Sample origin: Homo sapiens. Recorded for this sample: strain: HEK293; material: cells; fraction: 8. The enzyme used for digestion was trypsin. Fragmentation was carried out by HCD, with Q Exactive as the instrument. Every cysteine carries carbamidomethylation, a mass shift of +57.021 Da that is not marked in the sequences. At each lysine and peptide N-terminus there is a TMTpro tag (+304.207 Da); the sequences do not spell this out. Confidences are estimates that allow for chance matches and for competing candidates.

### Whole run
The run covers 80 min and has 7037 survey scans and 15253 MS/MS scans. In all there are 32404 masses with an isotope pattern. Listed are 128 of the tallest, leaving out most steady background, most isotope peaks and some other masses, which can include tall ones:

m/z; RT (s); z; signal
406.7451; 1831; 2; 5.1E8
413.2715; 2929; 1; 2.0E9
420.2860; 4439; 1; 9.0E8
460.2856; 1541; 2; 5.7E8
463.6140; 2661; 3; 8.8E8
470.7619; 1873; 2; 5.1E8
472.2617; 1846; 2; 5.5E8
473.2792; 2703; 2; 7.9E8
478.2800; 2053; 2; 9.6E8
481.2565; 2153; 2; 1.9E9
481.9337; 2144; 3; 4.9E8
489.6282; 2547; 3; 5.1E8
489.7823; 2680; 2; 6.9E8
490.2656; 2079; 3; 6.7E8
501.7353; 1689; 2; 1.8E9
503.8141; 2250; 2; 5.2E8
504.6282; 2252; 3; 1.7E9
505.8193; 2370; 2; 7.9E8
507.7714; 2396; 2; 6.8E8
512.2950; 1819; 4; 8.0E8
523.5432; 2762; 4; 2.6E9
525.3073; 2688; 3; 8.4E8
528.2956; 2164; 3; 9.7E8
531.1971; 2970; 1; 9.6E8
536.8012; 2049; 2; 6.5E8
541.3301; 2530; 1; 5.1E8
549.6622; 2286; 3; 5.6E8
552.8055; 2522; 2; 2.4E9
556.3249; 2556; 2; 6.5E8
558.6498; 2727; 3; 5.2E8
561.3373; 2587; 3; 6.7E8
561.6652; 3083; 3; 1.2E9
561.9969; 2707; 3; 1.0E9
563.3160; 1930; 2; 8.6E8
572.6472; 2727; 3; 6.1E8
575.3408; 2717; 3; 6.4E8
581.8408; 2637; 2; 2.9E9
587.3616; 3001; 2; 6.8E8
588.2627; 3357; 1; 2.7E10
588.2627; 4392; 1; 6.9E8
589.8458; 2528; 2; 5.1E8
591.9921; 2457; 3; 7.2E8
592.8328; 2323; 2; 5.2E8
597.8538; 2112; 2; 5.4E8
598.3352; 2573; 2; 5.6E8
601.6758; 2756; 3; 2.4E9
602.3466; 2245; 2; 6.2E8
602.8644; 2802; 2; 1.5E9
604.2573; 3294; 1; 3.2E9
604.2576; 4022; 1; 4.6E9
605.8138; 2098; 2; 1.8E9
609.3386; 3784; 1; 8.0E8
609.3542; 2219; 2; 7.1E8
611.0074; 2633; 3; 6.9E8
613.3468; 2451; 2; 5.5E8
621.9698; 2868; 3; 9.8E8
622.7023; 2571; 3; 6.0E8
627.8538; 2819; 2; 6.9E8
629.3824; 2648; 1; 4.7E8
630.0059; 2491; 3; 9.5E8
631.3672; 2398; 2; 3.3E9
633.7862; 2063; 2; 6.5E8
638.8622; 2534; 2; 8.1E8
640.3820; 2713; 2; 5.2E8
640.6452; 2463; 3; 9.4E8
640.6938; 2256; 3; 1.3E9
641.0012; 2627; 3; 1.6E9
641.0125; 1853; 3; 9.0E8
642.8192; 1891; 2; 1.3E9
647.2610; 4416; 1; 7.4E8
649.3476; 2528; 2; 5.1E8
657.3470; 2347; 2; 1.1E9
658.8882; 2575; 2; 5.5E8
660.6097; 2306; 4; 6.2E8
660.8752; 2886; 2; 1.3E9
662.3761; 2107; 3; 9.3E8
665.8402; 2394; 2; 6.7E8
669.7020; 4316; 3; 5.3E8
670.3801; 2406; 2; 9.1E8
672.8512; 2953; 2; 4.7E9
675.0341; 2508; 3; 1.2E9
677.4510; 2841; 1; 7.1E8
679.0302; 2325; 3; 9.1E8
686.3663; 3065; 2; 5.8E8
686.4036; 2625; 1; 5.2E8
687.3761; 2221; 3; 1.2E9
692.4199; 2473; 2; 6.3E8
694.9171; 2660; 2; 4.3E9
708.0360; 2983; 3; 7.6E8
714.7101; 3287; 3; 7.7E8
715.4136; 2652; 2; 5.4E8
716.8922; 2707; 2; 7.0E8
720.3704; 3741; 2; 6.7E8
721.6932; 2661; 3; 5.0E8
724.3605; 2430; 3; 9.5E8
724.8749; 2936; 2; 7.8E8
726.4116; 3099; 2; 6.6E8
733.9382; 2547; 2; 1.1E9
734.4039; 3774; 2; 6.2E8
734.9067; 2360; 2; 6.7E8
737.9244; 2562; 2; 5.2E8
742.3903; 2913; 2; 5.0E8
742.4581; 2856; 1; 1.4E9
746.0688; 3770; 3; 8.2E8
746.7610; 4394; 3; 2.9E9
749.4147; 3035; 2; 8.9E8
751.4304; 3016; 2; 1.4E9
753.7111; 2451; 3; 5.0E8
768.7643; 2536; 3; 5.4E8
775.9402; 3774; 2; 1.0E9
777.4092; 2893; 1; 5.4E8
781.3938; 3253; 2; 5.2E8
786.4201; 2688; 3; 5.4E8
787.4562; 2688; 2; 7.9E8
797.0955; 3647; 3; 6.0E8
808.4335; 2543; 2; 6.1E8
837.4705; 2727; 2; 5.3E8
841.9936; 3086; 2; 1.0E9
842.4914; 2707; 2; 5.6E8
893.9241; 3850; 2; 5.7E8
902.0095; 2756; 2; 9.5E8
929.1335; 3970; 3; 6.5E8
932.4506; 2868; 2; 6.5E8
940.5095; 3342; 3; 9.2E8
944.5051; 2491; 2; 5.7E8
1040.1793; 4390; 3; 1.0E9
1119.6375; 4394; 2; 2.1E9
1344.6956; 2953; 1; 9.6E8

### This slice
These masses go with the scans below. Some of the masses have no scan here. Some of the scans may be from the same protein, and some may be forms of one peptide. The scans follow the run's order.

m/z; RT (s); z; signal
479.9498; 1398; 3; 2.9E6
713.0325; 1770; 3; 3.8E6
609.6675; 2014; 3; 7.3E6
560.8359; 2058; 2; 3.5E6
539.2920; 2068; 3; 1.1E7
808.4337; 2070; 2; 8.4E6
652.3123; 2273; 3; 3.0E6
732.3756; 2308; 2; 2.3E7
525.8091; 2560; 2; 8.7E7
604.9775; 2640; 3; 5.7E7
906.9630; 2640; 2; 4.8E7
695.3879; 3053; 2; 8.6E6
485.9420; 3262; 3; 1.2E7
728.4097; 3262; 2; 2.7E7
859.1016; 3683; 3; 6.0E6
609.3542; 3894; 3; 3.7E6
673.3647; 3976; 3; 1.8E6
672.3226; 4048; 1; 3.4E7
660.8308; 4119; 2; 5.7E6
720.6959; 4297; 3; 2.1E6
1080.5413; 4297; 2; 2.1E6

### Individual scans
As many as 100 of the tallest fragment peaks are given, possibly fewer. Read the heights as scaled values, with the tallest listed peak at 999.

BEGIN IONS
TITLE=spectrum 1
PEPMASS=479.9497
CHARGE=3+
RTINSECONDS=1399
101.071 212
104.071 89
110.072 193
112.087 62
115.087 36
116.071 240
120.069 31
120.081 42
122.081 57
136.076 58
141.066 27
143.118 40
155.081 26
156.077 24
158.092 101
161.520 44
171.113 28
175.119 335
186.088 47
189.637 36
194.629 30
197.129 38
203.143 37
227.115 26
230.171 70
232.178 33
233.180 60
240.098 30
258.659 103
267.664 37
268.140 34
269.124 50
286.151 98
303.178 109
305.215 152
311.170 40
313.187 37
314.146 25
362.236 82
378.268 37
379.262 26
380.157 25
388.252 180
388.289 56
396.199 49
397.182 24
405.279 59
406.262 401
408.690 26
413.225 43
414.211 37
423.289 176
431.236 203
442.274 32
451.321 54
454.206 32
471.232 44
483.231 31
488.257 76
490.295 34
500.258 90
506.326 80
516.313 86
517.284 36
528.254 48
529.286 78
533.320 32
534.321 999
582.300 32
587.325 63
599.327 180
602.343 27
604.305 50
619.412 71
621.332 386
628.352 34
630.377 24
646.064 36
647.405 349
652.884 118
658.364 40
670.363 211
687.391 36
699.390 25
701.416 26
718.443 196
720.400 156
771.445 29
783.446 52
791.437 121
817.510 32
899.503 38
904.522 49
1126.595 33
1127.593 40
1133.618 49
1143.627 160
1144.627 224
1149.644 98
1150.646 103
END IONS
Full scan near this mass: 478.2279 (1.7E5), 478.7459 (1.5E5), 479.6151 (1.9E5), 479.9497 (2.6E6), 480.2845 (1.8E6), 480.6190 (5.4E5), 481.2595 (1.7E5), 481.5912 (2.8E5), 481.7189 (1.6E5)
Assignments: y1 at 175.119 | y6 at 791.437 | y7 at 904.522 | b1 at 406.262 | b2 at 534.321 | b3 at 647.405 | b7 at 1150.646 | y1-NH3 at 158.092 | b2-H2O at 516.313 | b3-NH3 at 630.377 | b7-NH3 at 1133.618 | a1 at 378.268 | a2 at 506.326 | a3 at 619.412 | immonium Q at 101.071 | immonium R-NH3 at 112.087 | immonium F at 120.081 | tag ion at 305.215
What it could be:
1) TQIIQDFLR, 90%
From: DNA ligase 3 (LIG3, P49916)

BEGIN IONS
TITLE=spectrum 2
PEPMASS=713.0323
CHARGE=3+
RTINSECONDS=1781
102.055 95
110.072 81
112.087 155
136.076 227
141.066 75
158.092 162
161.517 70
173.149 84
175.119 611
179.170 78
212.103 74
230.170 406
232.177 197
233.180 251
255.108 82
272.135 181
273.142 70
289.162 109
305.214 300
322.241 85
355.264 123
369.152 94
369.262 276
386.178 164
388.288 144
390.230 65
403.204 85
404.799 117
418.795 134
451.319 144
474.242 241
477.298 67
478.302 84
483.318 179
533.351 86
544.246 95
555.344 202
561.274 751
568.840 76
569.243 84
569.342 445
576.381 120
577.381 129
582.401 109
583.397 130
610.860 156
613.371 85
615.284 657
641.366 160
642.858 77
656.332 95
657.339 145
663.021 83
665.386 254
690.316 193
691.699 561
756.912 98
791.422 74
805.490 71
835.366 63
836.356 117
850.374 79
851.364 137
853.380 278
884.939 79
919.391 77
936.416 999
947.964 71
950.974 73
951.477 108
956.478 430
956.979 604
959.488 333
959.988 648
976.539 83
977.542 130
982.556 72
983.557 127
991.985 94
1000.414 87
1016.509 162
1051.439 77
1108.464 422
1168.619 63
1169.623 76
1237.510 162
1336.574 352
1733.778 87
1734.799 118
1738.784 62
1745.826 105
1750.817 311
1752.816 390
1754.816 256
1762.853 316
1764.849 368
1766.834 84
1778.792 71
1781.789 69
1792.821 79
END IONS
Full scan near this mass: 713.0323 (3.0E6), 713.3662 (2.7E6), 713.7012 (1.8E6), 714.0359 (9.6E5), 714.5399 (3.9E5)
Assignments: y1 at 175.119 | y2 at 289.162 | y3 at 403.204 | y4 at 474.242 | y5 at 561.274 | y6 at 690.316 | y7 at 853.380 | y8 at 1000.414 | b1^2+ at 369.262 | b2^2+ at 418.795 | b3^2+ at 483.318 | b5^2+ at 569.342 | b6^2+ at 642.858 | y1-NH3 at 158.092 | y2-NH3 at 272.135 | y3-NH3 at 386.178 | y5-NH3 at 544.246 | y7-H2O at 835.366 | y7-NH3 at 836.356 | y8-CH4SO at 936.416 | y9-CH4SO at 1051.439 | y10-CH4SO at 1108.464 | y11-CH4SO at 1237.510 | y12-CH4SO at 1336.574 | prec-CH4SO^3+ at 691.699 | immonium E at 102.055 | immonium R-NH3 at 112.087 | immonium Y at 136.076 | tag ion at 305.214
What it could be:
1) KVEGDM(ox)YESANNR, 99%
From: Histone acetyltransferase p300 (EP300, Q09472)

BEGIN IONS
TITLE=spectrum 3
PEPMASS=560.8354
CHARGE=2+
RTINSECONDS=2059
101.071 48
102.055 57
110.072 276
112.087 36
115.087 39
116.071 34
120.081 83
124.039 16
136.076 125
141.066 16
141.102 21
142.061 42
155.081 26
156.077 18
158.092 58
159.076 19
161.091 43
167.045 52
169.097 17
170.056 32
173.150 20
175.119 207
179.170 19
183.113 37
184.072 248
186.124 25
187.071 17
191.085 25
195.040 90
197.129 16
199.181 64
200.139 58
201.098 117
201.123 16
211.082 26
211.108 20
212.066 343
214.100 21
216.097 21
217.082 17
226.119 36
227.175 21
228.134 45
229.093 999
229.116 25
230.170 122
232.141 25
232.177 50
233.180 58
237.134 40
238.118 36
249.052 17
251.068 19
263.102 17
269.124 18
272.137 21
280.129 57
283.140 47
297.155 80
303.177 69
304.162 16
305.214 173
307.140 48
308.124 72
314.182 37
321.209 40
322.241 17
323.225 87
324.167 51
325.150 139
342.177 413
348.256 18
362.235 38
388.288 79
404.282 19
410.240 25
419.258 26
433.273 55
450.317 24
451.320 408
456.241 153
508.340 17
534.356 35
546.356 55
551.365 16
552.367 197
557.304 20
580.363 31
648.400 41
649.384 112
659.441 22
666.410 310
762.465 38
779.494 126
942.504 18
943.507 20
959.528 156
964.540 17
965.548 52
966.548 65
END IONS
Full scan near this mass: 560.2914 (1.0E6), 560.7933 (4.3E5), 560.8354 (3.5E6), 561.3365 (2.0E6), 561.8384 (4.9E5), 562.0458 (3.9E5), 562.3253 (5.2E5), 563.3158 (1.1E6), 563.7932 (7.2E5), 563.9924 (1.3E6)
Assignments: y1 at 175.119 | y2 at 304.162 | b1 at 433.273 | b2 at 546.356 | b3 at 659.441 | y1-NH3 at 158.092 | y5-H2O at 557.304 | immonium Q at 101.071 | immonium E at 102.055 | immonium R-NH3 at 112.087 | tag ion at 305.214
What it could be:
1) QILASER, 40%
2) QLLASER, 40%
3) QLGLTER, 5%
From: Ubiquitin carboxyl-terminal hydrolase 6 (USP6, P35125) (or a close relative), if the peptide is right

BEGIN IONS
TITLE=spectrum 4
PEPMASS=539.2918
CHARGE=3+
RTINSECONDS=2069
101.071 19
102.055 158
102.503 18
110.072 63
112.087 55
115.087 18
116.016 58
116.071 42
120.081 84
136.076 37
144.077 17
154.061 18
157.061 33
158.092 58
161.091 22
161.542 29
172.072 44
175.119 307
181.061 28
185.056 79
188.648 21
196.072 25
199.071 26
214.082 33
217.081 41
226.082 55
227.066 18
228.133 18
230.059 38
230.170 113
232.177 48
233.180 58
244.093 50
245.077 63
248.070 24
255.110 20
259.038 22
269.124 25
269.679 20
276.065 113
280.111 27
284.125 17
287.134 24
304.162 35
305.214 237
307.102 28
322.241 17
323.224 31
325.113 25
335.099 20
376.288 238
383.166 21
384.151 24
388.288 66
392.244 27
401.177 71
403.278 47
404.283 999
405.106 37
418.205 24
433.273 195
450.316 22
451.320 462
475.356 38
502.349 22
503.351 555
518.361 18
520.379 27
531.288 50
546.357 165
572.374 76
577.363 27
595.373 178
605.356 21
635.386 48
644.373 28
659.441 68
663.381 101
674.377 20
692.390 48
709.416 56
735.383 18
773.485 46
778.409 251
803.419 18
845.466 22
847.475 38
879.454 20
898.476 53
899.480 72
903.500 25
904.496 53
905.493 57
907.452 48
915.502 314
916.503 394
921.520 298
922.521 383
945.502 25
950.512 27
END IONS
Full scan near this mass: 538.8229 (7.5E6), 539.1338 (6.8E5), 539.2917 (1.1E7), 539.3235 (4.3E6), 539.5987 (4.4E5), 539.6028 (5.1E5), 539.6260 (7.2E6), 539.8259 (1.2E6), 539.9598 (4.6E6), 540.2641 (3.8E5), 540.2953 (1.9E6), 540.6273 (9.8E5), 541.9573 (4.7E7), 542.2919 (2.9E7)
Assignments: y1 at 451.320 | y2^2+ at 269.679 | y3 at 595.373 | y4 at 709.416 | b1 at 404.283 | b2 at 503.351 | b3 at 663.381 | b4 at 778.409 | b5 at 907.452 | y3-H2O at 577.363 | y4-NH3 at 692.390 | a1 at 376.288 | a2 at 475.356 | a3 at 635.386 | a5 at 879.454 | internal CDE at 405.106 | immonium E at 102.055 | tag ion at 305.214
What it could be:
1) VVCDENGSK, 99%
From: Polyadenylate-binding protein 4 (PABPC4, Q13310) (or a close relative)

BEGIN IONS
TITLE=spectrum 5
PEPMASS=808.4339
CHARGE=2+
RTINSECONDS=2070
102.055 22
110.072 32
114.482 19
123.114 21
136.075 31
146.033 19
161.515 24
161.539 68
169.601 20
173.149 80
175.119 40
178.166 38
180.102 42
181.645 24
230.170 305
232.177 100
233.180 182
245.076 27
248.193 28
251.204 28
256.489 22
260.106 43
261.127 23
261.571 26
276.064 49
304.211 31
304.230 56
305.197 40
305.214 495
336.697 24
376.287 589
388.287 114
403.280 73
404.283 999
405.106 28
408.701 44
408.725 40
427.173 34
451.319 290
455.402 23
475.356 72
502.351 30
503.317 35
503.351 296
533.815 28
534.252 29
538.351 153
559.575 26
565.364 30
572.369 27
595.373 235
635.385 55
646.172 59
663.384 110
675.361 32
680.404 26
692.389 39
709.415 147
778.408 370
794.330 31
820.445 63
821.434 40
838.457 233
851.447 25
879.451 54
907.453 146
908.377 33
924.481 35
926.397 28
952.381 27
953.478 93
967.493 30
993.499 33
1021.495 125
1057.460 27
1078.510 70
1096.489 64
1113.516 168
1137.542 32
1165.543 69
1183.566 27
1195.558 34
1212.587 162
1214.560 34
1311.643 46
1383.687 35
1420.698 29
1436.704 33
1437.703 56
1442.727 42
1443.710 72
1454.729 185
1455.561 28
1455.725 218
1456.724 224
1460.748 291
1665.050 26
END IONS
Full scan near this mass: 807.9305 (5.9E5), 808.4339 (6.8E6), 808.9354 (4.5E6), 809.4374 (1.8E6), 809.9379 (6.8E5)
The same neutral mass as scan 4, in a different charge state and at about the same time. Recurring here: scan 4's b1, b2, b3, b4, b5, y1, y3 and y4.
Assignments: y1 at 451.319 | y2 at 538.351 | y3 at 595.373 | y4 at 709.415 | y5 at 838.457 | y6 at 953.478 | y7 at 1113.516 | y8 at 1212.587 | b1 at 404.283 | b2 at 503.351 | b3 at 663.384 | b4 at 778.408 | b5 at 907.453 | b6 at 1021.495 | b7 at 1078.510 | b8 at 1165.543 | y4-NH3 at 692.389 | y5-H2O at 820.445 | y5-NH3 at 821.434 | y7-NH3 at 1096.489 | y8-NH3 at 1195.558 | a1 at 376.287 | a2 at 475.356 | a3 at 635.385 | a5 at 879.451 | a6 at 993.499 | internal DE at 245.076 | internal VC at 260.106 | internal CD at 276.064 | internal CDE at 405.106 | immonium E at 102.055 | tag ion at 305.214
What it could be:
1) VVCDENGSK, 99%
From: Polyadenylate-binding protein 4 (PABPC4, Q13310) (or a close relative)

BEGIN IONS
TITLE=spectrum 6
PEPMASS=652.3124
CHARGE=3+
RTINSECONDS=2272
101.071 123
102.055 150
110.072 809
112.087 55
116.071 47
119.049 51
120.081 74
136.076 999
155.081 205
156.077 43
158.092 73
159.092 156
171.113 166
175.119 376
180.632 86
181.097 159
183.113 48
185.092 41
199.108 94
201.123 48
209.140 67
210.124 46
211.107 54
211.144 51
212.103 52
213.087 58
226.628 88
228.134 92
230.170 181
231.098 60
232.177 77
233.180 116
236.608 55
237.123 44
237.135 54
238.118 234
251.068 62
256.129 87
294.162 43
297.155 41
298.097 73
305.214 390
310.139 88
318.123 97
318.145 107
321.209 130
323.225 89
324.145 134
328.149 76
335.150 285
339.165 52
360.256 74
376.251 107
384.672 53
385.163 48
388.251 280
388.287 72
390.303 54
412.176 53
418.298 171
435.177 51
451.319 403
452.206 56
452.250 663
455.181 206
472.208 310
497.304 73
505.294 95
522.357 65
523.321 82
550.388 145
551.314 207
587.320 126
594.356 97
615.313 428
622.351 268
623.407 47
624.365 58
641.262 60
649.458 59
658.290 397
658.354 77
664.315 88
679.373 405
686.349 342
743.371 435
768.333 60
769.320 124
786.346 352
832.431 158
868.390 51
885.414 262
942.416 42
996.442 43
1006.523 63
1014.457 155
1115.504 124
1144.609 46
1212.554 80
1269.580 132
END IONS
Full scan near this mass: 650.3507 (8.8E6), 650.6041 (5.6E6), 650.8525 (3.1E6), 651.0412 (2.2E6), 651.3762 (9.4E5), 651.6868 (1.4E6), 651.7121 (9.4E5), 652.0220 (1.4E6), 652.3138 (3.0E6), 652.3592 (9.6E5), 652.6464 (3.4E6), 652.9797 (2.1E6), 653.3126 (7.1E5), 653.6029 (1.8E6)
Assignments: y1 at 175.119 | y2 at 335.150 | y3 at 472.208 | y3^2+ at 236.608 | y4 at 658.290 | y5 at 786.346 | y6 at 885.414 | y7 at 1014.457 | y8 at 1115.504 | y9 at 1212.554 | y10 at 1269.580 | b1 at 452.250 | b2 at 615.313 | b3 at 686.349 | b4 at 743.371 | y1-NH3 at 158.092 | y2-NH3 at 318.123 | y3-NH3 at 455.181 | y4-NH3 at 641.262 | y5-NH3 at 769.320 | y5-NH3^2+ at 385.163 | y6-NH3 at 868.390 | y7-H2O at 996.442 | b2-CH4SO at 551.314 | b3-CH4SO at 622.351 | b4-CH4SO at 679.373 | b7-CH4SO at 1006.523 | a2 at 587.320 | a3 at 658.354 | internal GP at 155.081 | internal PT-CO at 171.113 | internal PT-H2O at 181.097 | internal PT at 199.108 | internal TE-H2O at 213.087 | internal VQ at 228.134 | internal TE at 231.098 | internal GPT-H2O at 238.118 | internal GPT at 256.129 | internal HC at 298.097 | internal PTE-H2O at 310.139 | internal WH at 324.145 | internal PTE at 328.149 | internal QWH at 452.206 | immonium Q at 101.071 | immonium E at 102.055 | immonium H at 110.072 | immonium R-NH3 at 112.087 | immonium Y at 136.076 | immonium W at 159.092 | tag ion at 305.214
What it could be:
1) M(ox)YAGPTEVQWHCR, 99%
From: Bifunctional 3'-phosphoadenosine 5'-phosphosulfate synthase 1 (PAPSS1, O43252)

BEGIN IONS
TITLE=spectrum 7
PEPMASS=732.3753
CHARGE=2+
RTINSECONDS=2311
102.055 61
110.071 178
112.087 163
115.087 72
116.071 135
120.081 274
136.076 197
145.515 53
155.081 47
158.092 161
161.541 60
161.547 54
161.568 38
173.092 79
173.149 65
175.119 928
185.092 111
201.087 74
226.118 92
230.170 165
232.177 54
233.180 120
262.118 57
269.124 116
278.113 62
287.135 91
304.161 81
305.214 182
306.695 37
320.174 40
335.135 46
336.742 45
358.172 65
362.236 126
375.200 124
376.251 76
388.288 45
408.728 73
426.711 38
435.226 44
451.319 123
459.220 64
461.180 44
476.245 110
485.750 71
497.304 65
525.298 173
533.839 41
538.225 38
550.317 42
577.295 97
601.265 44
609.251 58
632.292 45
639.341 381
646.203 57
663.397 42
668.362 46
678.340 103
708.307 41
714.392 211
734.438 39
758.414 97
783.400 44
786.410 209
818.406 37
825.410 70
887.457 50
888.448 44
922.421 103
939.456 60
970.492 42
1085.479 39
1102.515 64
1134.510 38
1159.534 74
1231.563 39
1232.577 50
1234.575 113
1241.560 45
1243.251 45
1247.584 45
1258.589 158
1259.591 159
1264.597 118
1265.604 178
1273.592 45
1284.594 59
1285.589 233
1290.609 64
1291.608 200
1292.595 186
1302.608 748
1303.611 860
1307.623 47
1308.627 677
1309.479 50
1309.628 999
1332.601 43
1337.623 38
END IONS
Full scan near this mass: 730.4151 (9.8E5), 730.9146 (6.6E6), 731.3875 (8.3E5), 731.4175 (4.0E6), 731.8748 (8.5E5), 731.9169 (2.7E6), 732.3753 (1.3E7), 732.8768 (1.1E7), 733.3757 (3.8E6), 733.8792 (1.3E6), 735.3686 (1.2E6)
Assignments: y1 at 175.119 | y2 at 304.161 | y3 at 375.200 | y4 at 476.245 | y5 at 577.295 | y6 at 678.340 | y7 at 825.410 | y8 at 939.456 | y9 at 1102.515 | b1 at 362.236 | b2 at 525.298 | b3 at 639.341 | b4 at 786.410 | b5 at 887.457 | y1-NH3 at 158.092 | y2-NH3 at 287.135 | y3-NH3 at 358.172 | y4-NH3 at 459.220 | y8-NH3 at 922.421 | y9-NH3 at 1085.479 | b6-H2O at 970.492 | a2 at 497.304 | a4 at 758.414 | immonium E at 102.055 | immonium R-NH3 at 112.087 | immonium F at 120.081 | immonium Y at 136.076 | tag ion at 305.214
What it could be:
1) GYNFTTTAER, 99%
From: Beta-actin-like protein 2 (ACTBL2, Q562R1)

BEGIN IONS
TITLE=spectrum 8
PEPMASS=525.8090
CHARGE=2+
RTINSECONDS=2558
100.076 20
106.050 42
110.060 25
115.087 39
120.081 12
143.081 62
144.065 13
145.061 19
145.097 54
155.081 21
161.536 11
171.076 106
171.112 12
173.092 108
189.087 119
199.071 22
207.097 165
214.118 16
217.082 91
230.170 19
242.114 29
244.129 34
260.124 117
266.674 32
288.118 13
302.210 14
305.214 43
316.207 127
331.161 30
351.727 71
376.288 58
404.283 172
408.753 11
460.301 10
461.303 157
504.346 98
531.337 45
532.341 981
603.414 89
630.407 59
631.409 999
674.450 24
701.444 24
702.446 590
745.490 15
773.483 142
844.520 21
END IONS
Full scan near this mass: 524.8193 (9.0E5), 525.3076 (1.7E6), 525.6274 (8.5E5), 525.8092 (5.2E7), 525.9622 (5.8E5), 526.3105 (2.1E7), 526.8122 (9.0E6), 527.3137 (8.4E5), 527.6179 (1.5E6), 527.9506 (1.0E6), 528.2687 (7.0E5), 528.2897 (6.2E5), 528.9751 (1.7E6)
Assignments: y1 at 106.050 | y2 at 207.097 | b1 at 404.283 | b2 at 461.303 | b3 at 532.341 | b4 at 631.409 | b5 at 702.446 | b6 at 773.483 | b7 at 844.520 | y2-H2O at 189.087 | y3-H2O at 260.124 | y4-H2O at 331.161 | a1 at 376.288 | a3 at 504.346 | a4 at 603.414 | a5 at 674.450 | a6 at 745.490 | internal AA-CO at 115.087 | internal AA at 143.081 | internal AT-CO at 145.097 | internal AT-H2O at 155.081 | internal AV at 171.112 | internal AT at 173.092 | internal AAA at 214.118 | internal AAT at 244.129 | tag ion at 305.214
What it could be:
1) VGAVAAATS, 99%
From: Polyadenylate-binding protein 4 (PABPC4, Q13310)

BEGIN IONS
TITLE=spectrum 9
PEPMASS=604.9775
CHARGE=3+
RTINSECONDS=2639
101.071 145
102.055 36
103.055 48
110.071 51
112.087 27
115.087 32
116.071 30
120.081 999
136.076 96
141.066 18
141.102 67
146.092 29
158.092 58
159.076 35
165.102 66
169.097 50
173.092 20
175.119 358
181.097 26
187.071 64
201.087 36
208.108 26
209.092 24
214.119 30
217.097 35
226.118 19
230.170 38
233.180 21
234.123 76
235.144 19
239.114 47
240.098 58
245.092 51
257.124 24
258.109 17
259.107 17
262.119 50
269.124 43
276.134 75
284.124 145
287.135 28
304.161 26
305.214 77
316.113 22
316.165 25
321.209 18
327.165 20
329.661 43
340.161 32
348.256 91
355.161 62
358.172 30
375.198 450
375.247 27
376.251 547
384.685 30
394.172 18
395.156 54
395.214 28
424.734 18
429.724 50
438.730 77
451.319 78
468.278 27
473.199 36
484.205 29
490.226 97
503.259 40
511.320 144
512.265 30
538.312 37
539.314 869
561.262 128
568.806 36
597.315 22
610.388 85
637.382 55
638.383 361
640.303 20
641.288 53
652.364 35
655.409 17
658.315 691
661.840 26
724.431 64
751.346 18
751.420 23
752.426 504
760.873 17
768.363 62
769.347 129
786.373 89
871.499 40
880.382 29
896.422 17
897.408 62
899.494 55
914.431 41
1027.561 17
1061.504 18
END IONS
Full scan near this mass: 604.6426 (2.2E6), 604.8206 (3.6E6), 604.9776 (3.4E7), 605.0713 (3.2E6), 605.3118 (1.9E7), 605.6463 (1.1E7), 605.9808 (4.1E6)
Assignments: y1 at 175.119 | y2 at 304.161 | y3 at 375.198 | y4 at 490.226 | y5 at 561.262 | y6 at 658.315 | y6^2+ at 329.661 | y7 at 786.373 | y8 at 914.431 | y9 at 1061.504 | b1 at 376.251 | b2 at 539.314 | b3 at 638.383 | b4 at 752.426 | b5 at 899.494 | b6 at 1027.561 | y1-NH3 at 158.092 | y2-NH3 at 287.135 | y3-NH3 at 358.172 | y4-NH3 at 473.199 | y6-H2O at 640.303 | y6-NH3 at 641.288 | y7-H2O at 768.363 | y7-NH3 at 769.347 | y7-H2O^2+ at 384.685 | y8-H2O at 896.422 | y8-NH3 at 897.408 | a1 at 348.256 | a2 at 511.320 | a3 at 610.388 | a4 at 724.431 | a5 at 871.499 | internal PA-CO at 141.102 | internal AD-CO at 159.076 | internal PA at 169.097 | internal AE-CO at 173.092 | internal AD at 187.071 | internal AE at 201.087 | internal VN at 214.119 | internal QP at 226.118 | internal NF-CO at 234.123 | internal QQ at 257.124 | internal ADA at 258.109 | internal NF at 262.119 | internal FQ at 276.134 | internal PAD at 284.124 | internal DAE at 316.113 | internal PADA at 355.161 | internal PADAE at 484.205 | immonium Q at 101.071 | immonium E at 102.055 | immonium R-NH3 at 112.087 | immonium F at 120.081 | immonium Y at 136.076 | tag ion at 305.214
What it could be:
1) AYVNFQQPADAER, 99%
From: Polyadenylate-binding protein 4 (PABPC4, Q13310) (or a close relative)

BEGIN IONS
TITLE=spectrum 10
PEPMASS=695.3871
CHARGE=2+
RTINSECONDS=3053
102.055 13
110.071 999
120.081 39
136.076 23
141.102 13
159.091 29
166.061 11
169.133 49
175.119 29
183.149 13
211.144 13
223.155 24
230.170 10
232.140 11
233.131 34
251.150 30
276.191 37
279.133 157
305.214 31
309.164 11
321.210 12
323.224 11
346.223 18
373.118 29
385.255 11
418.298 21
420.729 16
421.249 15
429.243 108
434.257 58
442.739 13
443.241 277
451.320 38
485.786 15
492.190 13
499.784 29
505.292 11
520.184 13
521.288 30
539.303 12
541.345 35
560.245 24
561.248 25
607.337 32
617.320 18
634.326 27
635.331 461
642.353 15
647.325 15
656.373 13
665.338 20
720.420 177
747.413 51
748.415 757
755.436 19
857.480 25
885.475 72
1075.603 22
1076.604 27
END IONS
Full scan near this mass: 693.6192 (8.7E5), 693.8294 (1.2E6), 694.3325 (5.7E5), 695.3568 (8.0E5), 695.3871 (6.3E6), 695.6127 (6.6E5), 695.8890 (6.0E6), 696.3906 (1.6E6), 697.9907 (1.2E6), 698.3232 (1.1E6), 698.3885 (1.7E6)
Assignments: y2 at 279.133 | b1 at 434.257 | b2 at 521.288 | b3 at 635.331 | b4 at 748.415 | b5 at 885.475 | b5^2+ at 443.241 | b6^2+ at 499.784 | b3-H2O at 617.320 | a3 at 607.337 | a4 at 720.420 | a5 at 857.480 | internal IP-CO at 183.149 | internal IP at 211.144 | internal IH-CO at 223.155 | internal IH at 251.150 | immonium E at 102.055 | immonium H at 110.071 | immonium Y at 136.076 | tag ion at 305.214
What it could be:
1) ESNIHLIPY, 98%
From: E3 ubiquitin-protein ligase UBR4 (UBR4, Q5T4S7)

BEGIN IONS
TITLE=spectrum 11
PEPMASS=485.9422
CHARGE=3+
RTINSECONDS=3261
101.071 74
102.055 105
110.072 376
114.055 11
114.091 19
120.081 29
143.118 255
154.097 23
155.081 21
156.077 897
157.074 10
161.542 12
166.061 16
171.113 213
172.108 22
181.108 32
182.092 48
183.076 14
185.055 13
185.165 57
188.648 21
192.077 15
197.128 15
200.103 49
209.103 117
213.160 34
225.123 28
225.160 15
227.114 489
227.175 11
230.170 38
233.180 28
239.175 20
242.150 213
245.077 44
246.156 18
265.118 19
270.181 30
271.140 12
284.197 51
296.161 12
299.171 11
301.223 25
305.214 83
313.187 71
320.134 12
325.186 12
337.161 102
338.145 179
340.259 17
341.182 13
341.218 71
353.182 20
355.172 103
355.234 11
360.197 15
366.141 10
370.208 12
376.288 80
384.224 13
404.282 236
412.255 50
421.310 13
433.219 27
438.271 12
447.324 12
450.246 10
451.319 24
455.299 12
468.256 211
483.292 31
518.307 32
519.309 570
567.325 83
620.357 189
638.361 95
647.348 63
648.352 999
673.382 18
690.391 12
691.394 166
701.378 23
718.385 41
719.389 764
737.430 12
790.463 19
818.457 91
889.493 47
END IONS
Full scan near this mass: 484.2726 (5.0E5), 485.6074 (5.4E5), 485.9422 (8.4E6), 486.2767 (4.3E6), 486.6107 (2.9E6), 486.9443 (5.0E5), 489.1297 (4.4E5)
Assignments: y1 at 156.077 | y2 at 227.114 | y3 at 355.172 | y4 at 468.256 | y5 at 567.325 | y6 at 638.361 | y7 at 737.430 | b1 at 404.282 | b2 at 519.309 | b3 at 648.352 | b4 at 719.389 | b5 at 818.457 | b6 at 889.493 | y2-H2O at 209.103 | y3-H2O at 337.161 | y3-NH3 at 338.145 | y4-H2O at 450.246 | b4-H2O at 701.378 | a1 at 376.288 | a3 at 620.357 | a4 at 691.394 | a5 at 790.463 | internal AV-CO at 143.118 | internal AV at 171.113 | internal QA-CO at 172.108 | internal VL-CO at 185.165 | internal QA at 200.103 | internal VL at 213.160 | internal LQ at 242.150 | internal DE at 245.077 | internal VAV at 270.181 | internal AVL at 284.197 | internal LQA at 313.187 | internal VLQ at 341.218 | internal AVLQ at 412.255 | immonium Q at 101.071 | immonium E at 102.055 | immonium H at 110.072 | tag ion at 305.214
What it could be:
1) VDEAVAVLQAH, 99%
From: Polyadenylate-binding protein 4 (PABPC4, Q13310) (or a close relative)

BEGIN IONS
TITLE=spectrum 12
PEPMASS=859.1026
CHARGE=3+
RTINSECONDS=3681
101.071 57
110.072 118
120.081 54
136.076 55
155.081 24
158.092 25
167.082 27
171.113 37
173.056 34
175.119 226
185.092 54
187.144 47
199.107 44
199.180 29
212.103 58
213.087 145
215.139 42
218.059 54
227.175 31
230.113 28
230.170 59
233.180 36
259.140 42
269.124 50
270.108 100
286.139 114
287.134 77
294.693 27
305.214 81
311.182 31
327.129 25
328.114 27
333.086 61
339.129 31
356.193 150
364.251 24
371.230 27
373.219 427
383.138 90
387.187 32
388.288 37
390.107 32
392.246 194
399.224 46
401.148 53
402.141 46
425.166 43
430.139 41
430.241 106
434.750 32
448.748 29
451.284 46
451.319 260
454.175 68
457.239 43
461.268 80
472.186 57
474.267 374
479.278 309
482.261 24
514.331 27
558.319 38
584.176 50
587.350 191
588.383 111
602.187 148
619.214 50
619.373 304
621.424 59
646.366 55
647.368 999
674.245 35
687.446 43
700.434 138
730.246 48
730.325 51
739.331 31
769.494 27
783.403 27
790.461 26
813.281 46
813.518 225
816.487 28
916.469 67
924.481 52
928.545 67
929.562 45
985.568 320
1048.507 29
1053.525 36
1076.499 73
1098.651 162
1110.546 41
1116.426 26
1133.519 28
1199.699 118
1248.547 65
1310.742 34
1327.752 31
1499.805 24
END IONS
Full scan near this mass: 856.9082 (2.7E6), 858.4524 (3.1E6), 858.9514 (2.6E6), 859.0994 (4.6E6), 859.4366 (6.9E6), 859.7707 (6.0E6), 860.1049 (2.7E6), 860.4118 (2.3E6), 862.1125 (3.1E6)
Assignments: y1 at 175.119 | y3 at 373.219 | y4 at 474.267 | y5 at 587.350 | y6 at 700.434 | y7 at 813.518 | y8 at 928.545 | y9 at 985.568 | y10 at 1098.651 | y11 at 1199.699 | y12 at 1327.752 | y14 at 1499.805 | b1 at 392.246 | b2 at 479.278 | b4 at 647.368 | b7 at 916.469 | b8 at 1076.499 | b9 at 1133.519 | b10 at 1248.547 | y1-NH3 at 158.092 | y2-NH3 at 259.140 | y3-NH3 at 356.193 | y4-NH3 at 457.239 | y12-NH3 at 1310.742 | b2-H2O at 461.268 | b3-H2O at 558.319 | a1 at 364.251 | a2 at 451.284 | a4 at 619.373 | a8 at 1048.507 | internal SP-H2O at 167.082 | internal LG at 171.113 | internal DG at 173.056 | internal SP at 185.092 | internal TL-CO at 187.144 | internal TP at 199.107 | internal LL-CO at 199.180 | internal QT-H2O at 212.103 | internal PD at 213.087 | internal TL at 215.139 | internal GC at 218.059 | internal LL at 227.175 | internal QT at 230.113 | internal PDG at 270.108 | internal LGD at 286.139 | internal DGC at 333.086 | internal TLGD at 387.187 | internal DGCG at 390.107 | internal LGDL at 399.224 | internal PDGC at 430.139 | internal PDGCGD at 602.187 | immonium Q at 101.071 | tag ion at 305.214
What it could be:
1) SSPAPDGCGDQTLGDLLLTPTR, 99%
From: Trifunctional purine biosynthetic protein adenosine-3 (GART, P22102)

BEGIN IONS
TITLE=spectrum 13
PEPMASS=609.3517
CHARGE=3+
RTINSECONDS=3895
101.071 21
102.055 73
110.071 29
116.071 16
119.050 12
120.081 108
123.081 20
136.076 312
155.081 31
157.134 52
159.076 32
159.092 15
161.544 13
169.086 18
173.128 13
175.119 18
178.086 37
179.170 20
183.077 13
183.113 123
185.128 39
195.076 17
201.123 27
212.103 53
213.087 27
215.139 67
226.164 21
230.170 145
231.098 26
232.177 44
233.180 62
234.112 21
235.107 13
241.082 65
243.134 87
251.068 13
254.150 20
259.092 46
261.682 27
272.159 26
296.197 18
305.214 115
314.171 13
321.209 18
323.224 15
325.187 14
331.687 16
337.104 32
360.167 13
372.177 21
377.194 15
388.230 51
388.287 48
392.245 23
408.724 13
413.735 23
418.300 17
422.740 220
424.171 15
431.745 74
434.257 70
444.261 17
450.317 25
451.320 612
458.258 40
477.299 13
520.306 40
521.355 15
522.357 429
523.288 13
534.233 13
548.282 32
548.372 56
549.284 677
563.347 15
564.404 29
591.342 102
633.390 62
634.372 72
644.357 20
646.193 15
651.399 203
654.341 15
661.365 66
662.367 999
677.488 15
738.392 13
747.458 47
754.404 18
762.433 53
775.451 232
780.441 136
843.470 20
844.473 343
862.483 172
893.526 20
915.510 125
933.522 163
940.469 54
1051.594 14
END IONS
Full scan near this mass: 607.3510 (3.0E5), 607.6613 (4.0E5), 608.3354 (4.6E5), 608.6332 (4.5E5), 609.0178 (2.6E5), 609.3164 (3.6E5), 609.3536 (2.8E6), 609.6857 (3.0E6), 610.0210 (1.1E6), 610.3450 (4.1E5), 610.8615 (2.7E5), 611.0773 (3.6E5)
Assignments: y1 at 451.320 | y1^2+ at 226.164 | y2 at 522.357 | y2^2+ at 261.682 | y3 at 651.399 | y4 at 780.441 | y5 at 893.526 | y7 at 1051.594 | b1 at 434.257 | b2 at 549.284 | b3 at 662.367 | b4 at 775.451 | b5 at 862.483 | b6 at 933.522 | y3-H2O at 633.390 | y4-H2O at 762.433 | b3-H2O at 644.357 | b5-H2O at 844.473 | b6-H2O at 915.510 | a3 at 634.372 | a4 at 747.458 | internal AL-CO at 157.134 | internal SA at 159.076 | internal IS-CO at 173.128 | internal IS-H2O at 183.113 | internal AL at 185.128 | internal IS at 201.123 | internal LE-CO at 215.139 | internal EE-CO at 231.098 | internal EE-H2O at 241.082 | internal LE at 243.134 | internal ISA-H2O at 254.150 | internal EE at 259.092 | internal ISA at 272.159 | internal ALE at 314.171 | internal LEE at 372.177 | immonium E at 102.055 | tag ion at 305.214
What it could be:
1) EN(deam)LISALEEAK, 99%
From: Trifunctional purine biosynthetic protein adenosine-3 (GART, P22102)

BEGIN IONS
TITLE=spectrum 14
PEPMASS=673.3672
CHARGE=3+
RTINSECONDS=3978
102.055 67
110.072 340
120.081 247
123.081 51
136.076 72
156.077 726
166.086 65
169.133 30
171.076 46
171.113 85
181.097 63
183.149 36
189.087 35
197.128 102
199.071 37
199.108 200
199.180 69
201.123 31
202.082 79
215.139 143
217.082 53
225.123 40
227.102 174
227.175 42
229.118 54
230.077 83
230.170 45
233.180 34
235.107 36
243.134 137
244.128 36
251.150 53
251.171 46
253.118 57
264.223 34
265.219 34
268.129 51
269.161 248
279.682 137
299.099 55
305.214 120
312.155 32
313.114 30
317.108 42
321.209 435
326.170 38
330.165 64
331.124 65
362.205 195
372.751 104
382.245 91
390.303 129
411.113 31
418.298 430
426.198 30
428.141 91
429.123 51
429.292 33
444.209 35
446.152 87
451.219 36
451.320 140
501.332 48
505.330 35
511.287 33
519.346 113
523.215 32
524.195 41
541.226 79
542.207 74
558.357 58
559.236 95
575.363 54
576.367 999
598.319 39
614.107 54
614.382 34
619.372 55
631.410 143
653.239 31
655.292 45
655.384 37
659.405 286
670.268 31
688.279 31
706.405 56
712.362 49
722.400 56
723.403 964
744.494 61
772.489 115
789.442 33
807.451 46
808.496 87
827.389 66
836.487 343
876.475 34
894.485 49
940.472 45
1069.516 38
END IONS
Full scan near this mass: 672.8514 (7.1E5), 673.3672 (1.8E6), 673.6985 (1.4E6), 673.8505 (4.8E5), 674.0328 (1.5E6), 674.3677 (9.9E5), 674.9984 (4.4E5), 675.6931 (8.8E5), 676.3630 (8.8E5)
Assignments: y1 at 156.077 | y2 at 269.161 | y3 at 382.245 | y4 at 511.287 | y5 at 598.319 | y6 at 712.362 | y7 at 827.389 | y8 at 940.472 | y9 at 1069.516 | b1 at 418.298 | b2 at 519.346 | b3 at 576.367 | b4 at 723.403 | b5 at 836.487 | y2-H2O at 251.150 | b2-H2O at 501.332 | b3-H2O at 558.357 | b4-CH4SO at 659.405 | b5-CH4SO at 772.489 | a1 at 390.303 | a5 at 808.496 | internal SE-CO at 189.087 | internal SE-H2O at 199.071 | internal LL-CO at 199.180 | internal ID-CO at 201.123 | internal NS at 202.082 | internal LE-CO at 215.139 | internal SE at 217.082 | internal LE-H2O at 225.123 | internal LL at 227.175 | internal ID at 229.118 | internal DN at 230.077 | internal LE at 243.134 | internal DNS-H2O at 299.099 | internal SEL-H2O at 312.155 | internal NSE-H2O at 313.114 | internal DNS at 317.108 | internal SEL at 330.165 | internal NSE at 331.124 | internal NSEL at 444.209 | internal DNSE at 446.152 | immonium E at 102.055 | immonium H at 110.072 | tag ion at 305.214
What it could be:
1) ITGM(ox)LLEIDNSELLH, 99%
From: Polyadenylate-binding protein 4 (PABPC4, Q13310) (or a close relative)

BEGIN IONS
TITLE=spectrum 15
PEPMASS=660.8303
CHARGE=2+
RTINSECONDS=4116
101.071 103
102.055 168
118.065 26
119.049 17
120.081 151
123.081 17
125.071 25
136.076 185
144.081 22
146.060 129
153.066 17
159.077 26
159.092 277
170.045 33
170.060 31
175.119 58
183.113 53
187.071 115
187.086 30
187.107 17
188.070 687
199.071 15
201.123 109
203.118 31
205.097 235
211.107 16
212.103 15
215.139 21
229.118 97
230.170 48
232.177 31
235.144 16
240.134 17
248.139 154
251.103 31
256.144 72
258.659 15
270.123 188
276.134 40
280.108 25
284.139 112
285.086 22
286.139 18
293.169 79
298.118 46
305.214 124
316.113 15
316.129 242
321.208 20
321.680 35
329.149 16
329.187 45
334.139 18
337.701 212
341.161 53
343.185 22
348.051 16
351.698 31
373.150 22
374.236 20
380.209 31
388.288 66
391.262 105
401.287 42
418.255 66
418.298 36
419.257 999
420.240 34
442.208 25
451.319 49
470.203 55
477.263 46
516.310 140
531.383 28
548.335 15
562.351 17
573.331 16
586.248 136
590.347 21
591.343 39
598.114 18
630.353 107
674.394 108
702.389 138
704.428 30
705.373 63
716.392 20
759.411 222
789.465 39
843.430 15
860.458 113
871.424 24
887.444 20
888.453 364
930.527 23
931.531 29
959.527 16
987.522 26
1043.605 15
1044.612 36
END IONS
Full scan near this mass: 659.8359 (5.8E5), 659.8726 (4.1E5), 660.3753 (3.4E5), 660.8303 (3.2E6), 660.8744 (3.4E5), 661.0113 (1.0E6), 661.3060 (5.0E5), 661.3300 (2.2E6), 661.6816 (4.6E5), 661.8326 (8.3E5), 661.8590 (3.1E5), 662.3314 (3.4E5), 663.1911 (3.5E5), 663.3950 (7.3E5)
Assignments: y1 at 205.097 | y2 at 334.139 | b1 at 419.257 | b2 at 516.310 | b3 at 702.389 | b4 at 759.411 | b5 at 888.453 | b6 at 987.522 | y1-H2O at 187.086 | y2-H2O at 316.129 | b5-NH3 at 871.424 | a1 at 391.262 | a3 at 674.394 | a5 at 860.458 | a6 at 959.527 | internal GEV at 286.139 | internal PWG at 341.161 | internal WGE at 373.150 | internal PWGE at 470.203 | immonium E at 102.055 | immonium W at 159.092 | tag ion at 305.214
What it could be:
1) NPWGEVEW, 99%
From: Calpain-2 catalytic subunit (CAPN2, P17655) (or a close relative)

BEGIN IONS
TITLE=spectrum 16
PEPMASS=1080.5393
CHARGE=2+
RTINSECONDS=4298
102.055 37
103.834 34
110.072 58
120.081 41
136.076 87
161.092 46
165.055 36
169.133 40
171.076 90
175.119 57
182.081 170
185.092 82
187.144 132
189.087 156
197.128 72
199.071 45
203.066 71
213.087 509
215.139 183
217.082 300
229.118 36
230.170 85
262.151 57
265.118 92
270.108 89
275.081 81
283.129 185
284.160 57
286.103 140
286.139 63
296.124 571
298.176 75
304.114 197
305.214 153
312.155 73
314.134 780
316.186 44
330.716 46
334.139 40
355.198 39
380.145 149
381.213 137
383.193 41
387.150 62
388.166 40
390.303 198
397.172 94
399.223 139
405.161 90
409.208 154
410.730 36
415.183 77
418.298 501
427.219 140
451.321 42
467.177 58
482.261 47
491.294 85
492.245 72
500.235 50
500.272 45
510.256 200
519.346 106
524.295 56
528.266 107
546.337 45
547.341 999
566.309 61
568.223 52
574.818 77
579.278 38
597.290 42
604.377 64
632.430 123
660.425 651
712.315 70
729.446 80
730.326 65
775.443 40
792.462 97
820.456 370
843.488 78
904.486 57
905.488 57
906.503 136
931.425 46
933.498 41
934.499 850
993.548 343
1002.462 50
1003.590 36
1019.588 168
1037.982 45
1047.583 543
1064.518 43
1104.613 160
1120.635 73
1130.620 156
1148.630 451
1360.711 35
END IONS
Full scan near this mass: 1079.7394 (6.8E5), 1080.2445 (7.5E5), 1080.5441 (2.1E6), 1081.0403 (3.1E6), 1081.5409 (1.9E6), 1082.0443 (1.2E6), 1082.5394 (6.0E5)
Assignments: y1 at 182.081 | y2 at 283.129 | b1 at 418.298 | b2 at 547.341 | b3 at 660.425 | b4 at 820.456 | b5 at 934.499 | b6 at 1047.583 | b7 at 1148.630 | b9 at 1360.711 | y2-H2O at 265.118 | y3-H2O at 380.145 | y4-H2O at 467.177 | y5-H2O at 568.223 | b7-H2O at 1130.620 | a1 at 390.303 | a2 at 519.346 | a3 at 632.430 | a4 at 792.462 | a5 at 906.503 | a6 at 1019.588 | a7 at 1120.635 | internal TS-CO at 161.092 | internal TS-H2O at 171.076 | internal PD-CO at 185.092 | internal LT-CO at 187.144 | internal TS at 189.087 | internal LT-H2O at 197.128 | internal DT-H2O at 199.071 | internal SD at 203.066 | internal PD at 213.087 | internal LT at 215.139 | internal DT at 217.082 | internal CN at 275.081 | internal TSD-H2O at 286.103 | internal TPD-H2O at 296.124 | internal TLT-H2O at 298.176 | internal TSD at 304.114 | internal TPD at 314.134 | internal TLT at 316.186 | internal ICN at 388.166 | internal TSDT at 405.161 | internal TPDT at 415.183 | internal LTPD at 427.219 | internal PDTLT at 528.266 | immonium E at 102.055 | immonium Y at 136.076 | tag ion at 305.214
What it could be:
1) LEICNLTPDTLTSDTY, 99%
From: Calpain-2 catalytic subunit (CAPN2, P17655)

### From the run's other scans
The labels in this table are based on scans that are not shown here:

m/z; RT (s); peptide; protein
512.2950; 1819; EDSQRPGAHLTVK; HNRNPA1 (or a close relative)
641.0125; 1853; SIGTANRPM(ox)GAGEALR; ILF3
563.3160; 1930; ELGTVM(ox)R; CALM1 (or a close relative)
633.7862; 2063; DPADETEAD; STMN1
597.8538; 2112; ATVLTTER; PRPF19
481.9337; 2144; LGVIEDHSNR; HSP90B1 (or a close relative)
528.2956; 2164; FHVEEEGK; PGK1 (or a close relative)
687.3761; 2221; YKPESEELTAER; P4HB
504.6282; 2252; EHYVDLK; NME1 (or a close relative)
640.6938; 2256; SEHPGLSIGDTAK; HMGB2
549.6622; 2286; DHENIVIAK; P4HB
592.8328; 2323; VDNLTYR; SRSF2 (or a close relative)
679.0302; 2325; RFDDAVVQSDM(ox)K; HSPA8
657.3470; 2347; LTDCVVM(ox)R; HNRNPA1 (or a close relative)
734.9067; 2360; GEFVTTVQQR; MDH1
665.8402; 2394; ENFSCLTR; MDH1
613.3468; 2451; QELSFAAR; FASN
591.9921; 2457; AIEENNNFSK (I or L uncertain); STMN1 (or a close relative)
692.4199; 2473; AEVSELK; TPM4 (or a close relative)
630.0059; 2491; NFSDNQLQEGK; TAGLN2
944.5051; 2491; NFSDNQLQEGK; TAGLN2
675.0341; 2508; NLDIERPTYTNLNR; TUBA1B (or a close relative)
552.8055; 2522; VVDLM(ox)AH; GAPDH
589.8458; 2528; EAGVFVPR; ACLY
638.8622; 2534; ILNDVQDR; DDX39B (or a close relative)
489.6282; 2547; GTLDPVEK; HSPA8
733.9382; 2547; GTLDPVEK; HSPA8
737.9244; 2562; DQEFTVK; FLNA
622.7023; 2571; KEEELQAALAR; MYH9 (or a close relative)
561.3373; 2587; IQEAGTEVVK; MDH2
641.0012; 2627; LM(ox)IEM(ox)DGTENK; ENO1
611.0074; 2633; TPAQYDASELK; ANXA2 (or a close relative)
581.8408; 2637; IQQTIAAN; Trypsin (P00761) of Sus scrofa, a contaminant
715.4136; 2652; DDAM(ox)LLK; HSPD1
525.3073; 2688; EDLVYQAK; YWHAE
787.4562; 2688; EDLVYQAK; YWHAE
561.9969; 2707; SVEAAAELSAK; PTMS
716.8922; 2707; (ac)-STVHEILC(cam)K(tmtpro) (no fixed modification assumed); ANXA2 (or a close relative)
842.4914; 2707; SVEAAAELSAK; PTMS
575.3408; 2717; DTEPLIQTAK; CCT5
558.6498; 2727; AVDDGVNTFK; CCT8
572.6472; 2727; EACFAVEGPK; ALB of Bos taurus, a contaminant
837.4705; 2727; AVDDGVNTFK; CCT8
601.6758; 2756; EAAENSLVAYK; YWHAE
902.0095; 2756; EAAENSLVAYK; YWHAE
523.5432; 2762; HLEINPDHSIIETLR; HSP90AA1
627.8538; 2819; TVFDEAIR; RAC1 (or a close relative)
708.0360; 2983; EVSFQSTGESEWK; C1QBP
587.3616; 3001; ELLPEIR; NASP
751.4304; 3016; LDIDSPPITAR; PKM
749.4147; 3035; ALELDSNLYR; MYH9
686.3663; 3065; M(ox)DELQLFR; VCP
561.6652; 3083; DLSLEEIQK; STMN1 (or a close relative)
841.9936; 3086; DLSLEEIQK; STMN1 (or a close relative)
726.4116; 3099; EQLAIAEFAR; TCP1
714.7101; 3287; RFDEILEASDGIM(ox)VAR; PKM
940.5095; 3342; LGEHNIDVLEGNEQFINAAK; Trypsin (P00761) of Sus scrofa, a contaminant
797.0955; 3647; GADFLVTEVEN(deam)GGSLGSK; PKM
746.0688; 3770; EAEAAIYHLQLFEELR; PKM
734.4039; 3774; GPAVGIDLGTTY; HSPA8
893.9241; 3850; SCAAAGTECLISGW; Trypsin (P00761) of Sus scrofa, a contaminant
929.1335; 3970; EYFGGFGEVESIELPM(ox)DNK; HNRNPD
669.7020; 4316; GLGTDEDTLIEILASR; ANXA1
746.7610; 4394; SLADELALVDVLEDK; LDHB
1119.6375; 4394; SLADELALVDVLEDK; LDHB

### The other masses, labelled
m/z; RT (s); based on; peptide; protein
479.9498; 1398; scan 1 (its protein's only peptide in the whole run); TQIIQDFLR; LIG3 (rests on one peptide)
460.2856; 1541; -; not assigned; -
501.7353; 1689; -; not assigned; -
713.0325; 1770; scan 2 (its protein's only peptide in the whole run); KVEGDM(ox)YESANNR; EP300 (rests on one peptide)
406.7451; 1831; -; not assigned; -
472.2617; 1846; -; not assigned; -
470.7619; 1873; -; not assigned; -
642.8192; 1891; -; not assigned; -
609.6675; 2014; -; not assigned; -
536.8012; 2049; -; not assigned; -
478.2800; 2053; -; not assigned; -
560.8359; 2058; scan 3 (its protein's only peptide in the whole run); QILASER (only a guess); USP6 (or a close relative), if the peptide is right (rests on one peptide)
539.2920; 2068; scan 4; VVCDENGSK; PABPC4 (or a close relative)
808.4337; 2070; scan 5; VVCDENGSK; PABPC4 (or a close relative)
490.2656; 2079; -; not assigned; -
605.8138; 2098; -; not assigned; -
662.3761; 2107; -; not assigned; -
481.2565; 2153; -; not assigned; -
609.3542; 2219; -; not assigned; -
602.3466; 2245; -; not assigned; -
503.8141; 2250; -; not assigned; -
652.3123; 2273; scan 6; M(ox)YAGPTEVQWHCR; PAPSS1
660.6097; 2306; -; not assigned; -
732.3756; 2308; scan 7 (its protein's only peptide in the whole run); GYNFTTTAER; ACTBL2 (rests on one peptide)
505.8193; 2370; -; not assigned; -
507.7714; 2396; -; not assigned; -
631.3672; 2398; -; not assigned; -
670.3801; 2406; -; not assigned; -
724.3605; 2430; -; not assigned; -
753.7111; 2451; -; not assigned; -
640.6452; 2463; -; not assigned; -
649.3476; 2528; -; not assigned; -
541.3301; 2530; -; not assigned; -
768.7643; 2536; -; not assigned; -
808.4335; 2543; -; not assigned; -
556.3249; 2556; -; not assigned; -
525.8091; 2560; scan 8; VGAVAAATS; PABPC4
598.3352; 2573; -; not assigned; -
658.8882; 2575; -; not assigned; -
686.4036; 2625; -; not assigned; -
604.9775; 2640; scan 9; AYVNFQQPADAER; PABPC4 (or a close relative)
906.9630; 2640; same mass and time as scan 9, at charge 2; AYVNFQQPADAER; PABPC4 (or a close relative)
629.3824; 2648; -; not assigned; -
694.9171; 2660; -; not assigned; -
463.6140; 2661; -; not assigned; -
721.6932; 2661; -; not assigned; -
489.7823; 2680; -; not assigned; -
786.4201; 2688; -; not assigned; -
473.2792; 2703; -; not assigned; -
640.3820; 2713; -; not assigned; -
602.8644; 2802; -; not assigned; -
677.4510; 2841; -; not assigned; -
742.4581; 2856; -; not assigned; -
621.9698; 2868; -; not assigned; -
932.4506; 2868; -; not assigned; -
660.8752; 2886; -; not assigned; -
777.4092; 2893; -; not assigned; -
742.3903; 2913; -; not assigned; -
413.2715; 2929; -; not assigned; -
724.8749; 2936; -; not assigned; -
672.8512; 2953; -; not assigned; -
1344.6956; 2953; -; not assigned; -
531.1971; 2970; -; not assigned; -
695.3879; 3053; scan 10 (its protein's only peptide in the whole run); ESNIHLIPY; UBR4 (rests on one peptide)
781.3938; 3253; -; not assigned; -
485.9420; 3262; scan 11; VDEAVAVLQAH; PABPC4 (or a close relative)
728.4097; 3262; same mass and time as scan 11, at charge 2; VDEAVAVLQAH; PABPC4 (or a close relative)
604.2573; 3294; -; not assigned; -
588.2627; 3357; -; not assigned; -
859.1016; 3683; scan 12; SSPAPDGCGDQTLGDLLLTPTR; GART
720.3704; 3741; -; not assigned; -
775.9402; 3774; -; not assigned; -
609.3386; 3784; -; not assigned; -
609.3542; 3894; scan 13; EN(deam)LISALEEAK; GART
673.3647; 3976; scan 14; ITGM(ox)LLEIDNSELLH; PABPC4 (or a close relative)
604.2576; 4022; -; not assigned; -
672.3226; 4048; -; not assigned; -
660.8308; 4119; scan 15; NPWGEVEW; CAPN2 (or a close relative)
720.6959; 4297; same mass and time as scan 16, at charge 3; LEICNLTPDTLTSDTY; CAPN2
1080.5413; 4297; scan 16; LEICNLTPDTLTSDTY; CAPN2
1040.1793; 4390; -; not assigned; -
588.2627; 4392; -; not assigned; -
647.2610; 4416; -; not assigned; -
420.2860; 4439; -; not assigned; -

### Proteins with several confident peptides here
- Scans 4, 5, 8, 9, 11 and 14: 5 peptides of Polyadenylate-binding protein 4 (PABPC4, Q13310). These scans cover residues 55-67, 130-138, 590-604, 616-626 and 636-644 of its 644 residues. 4 of the peptides could also come from a close relative.
- Scans 12 and 13: 2 peptides of Trifunctional purine biosynthetic protein adenosine-3 (GART, P22102). These scans cover residues 394-404 and 639-660 of its 1010 residues.
- Scans 15 and 16: 2 peptides of Calpain-2 catalytic subunit (CAPN2, P17655). These scans cover residues 286-293 and 338-353 of its 700 residues. 1 of the peptides could also come from a close relative.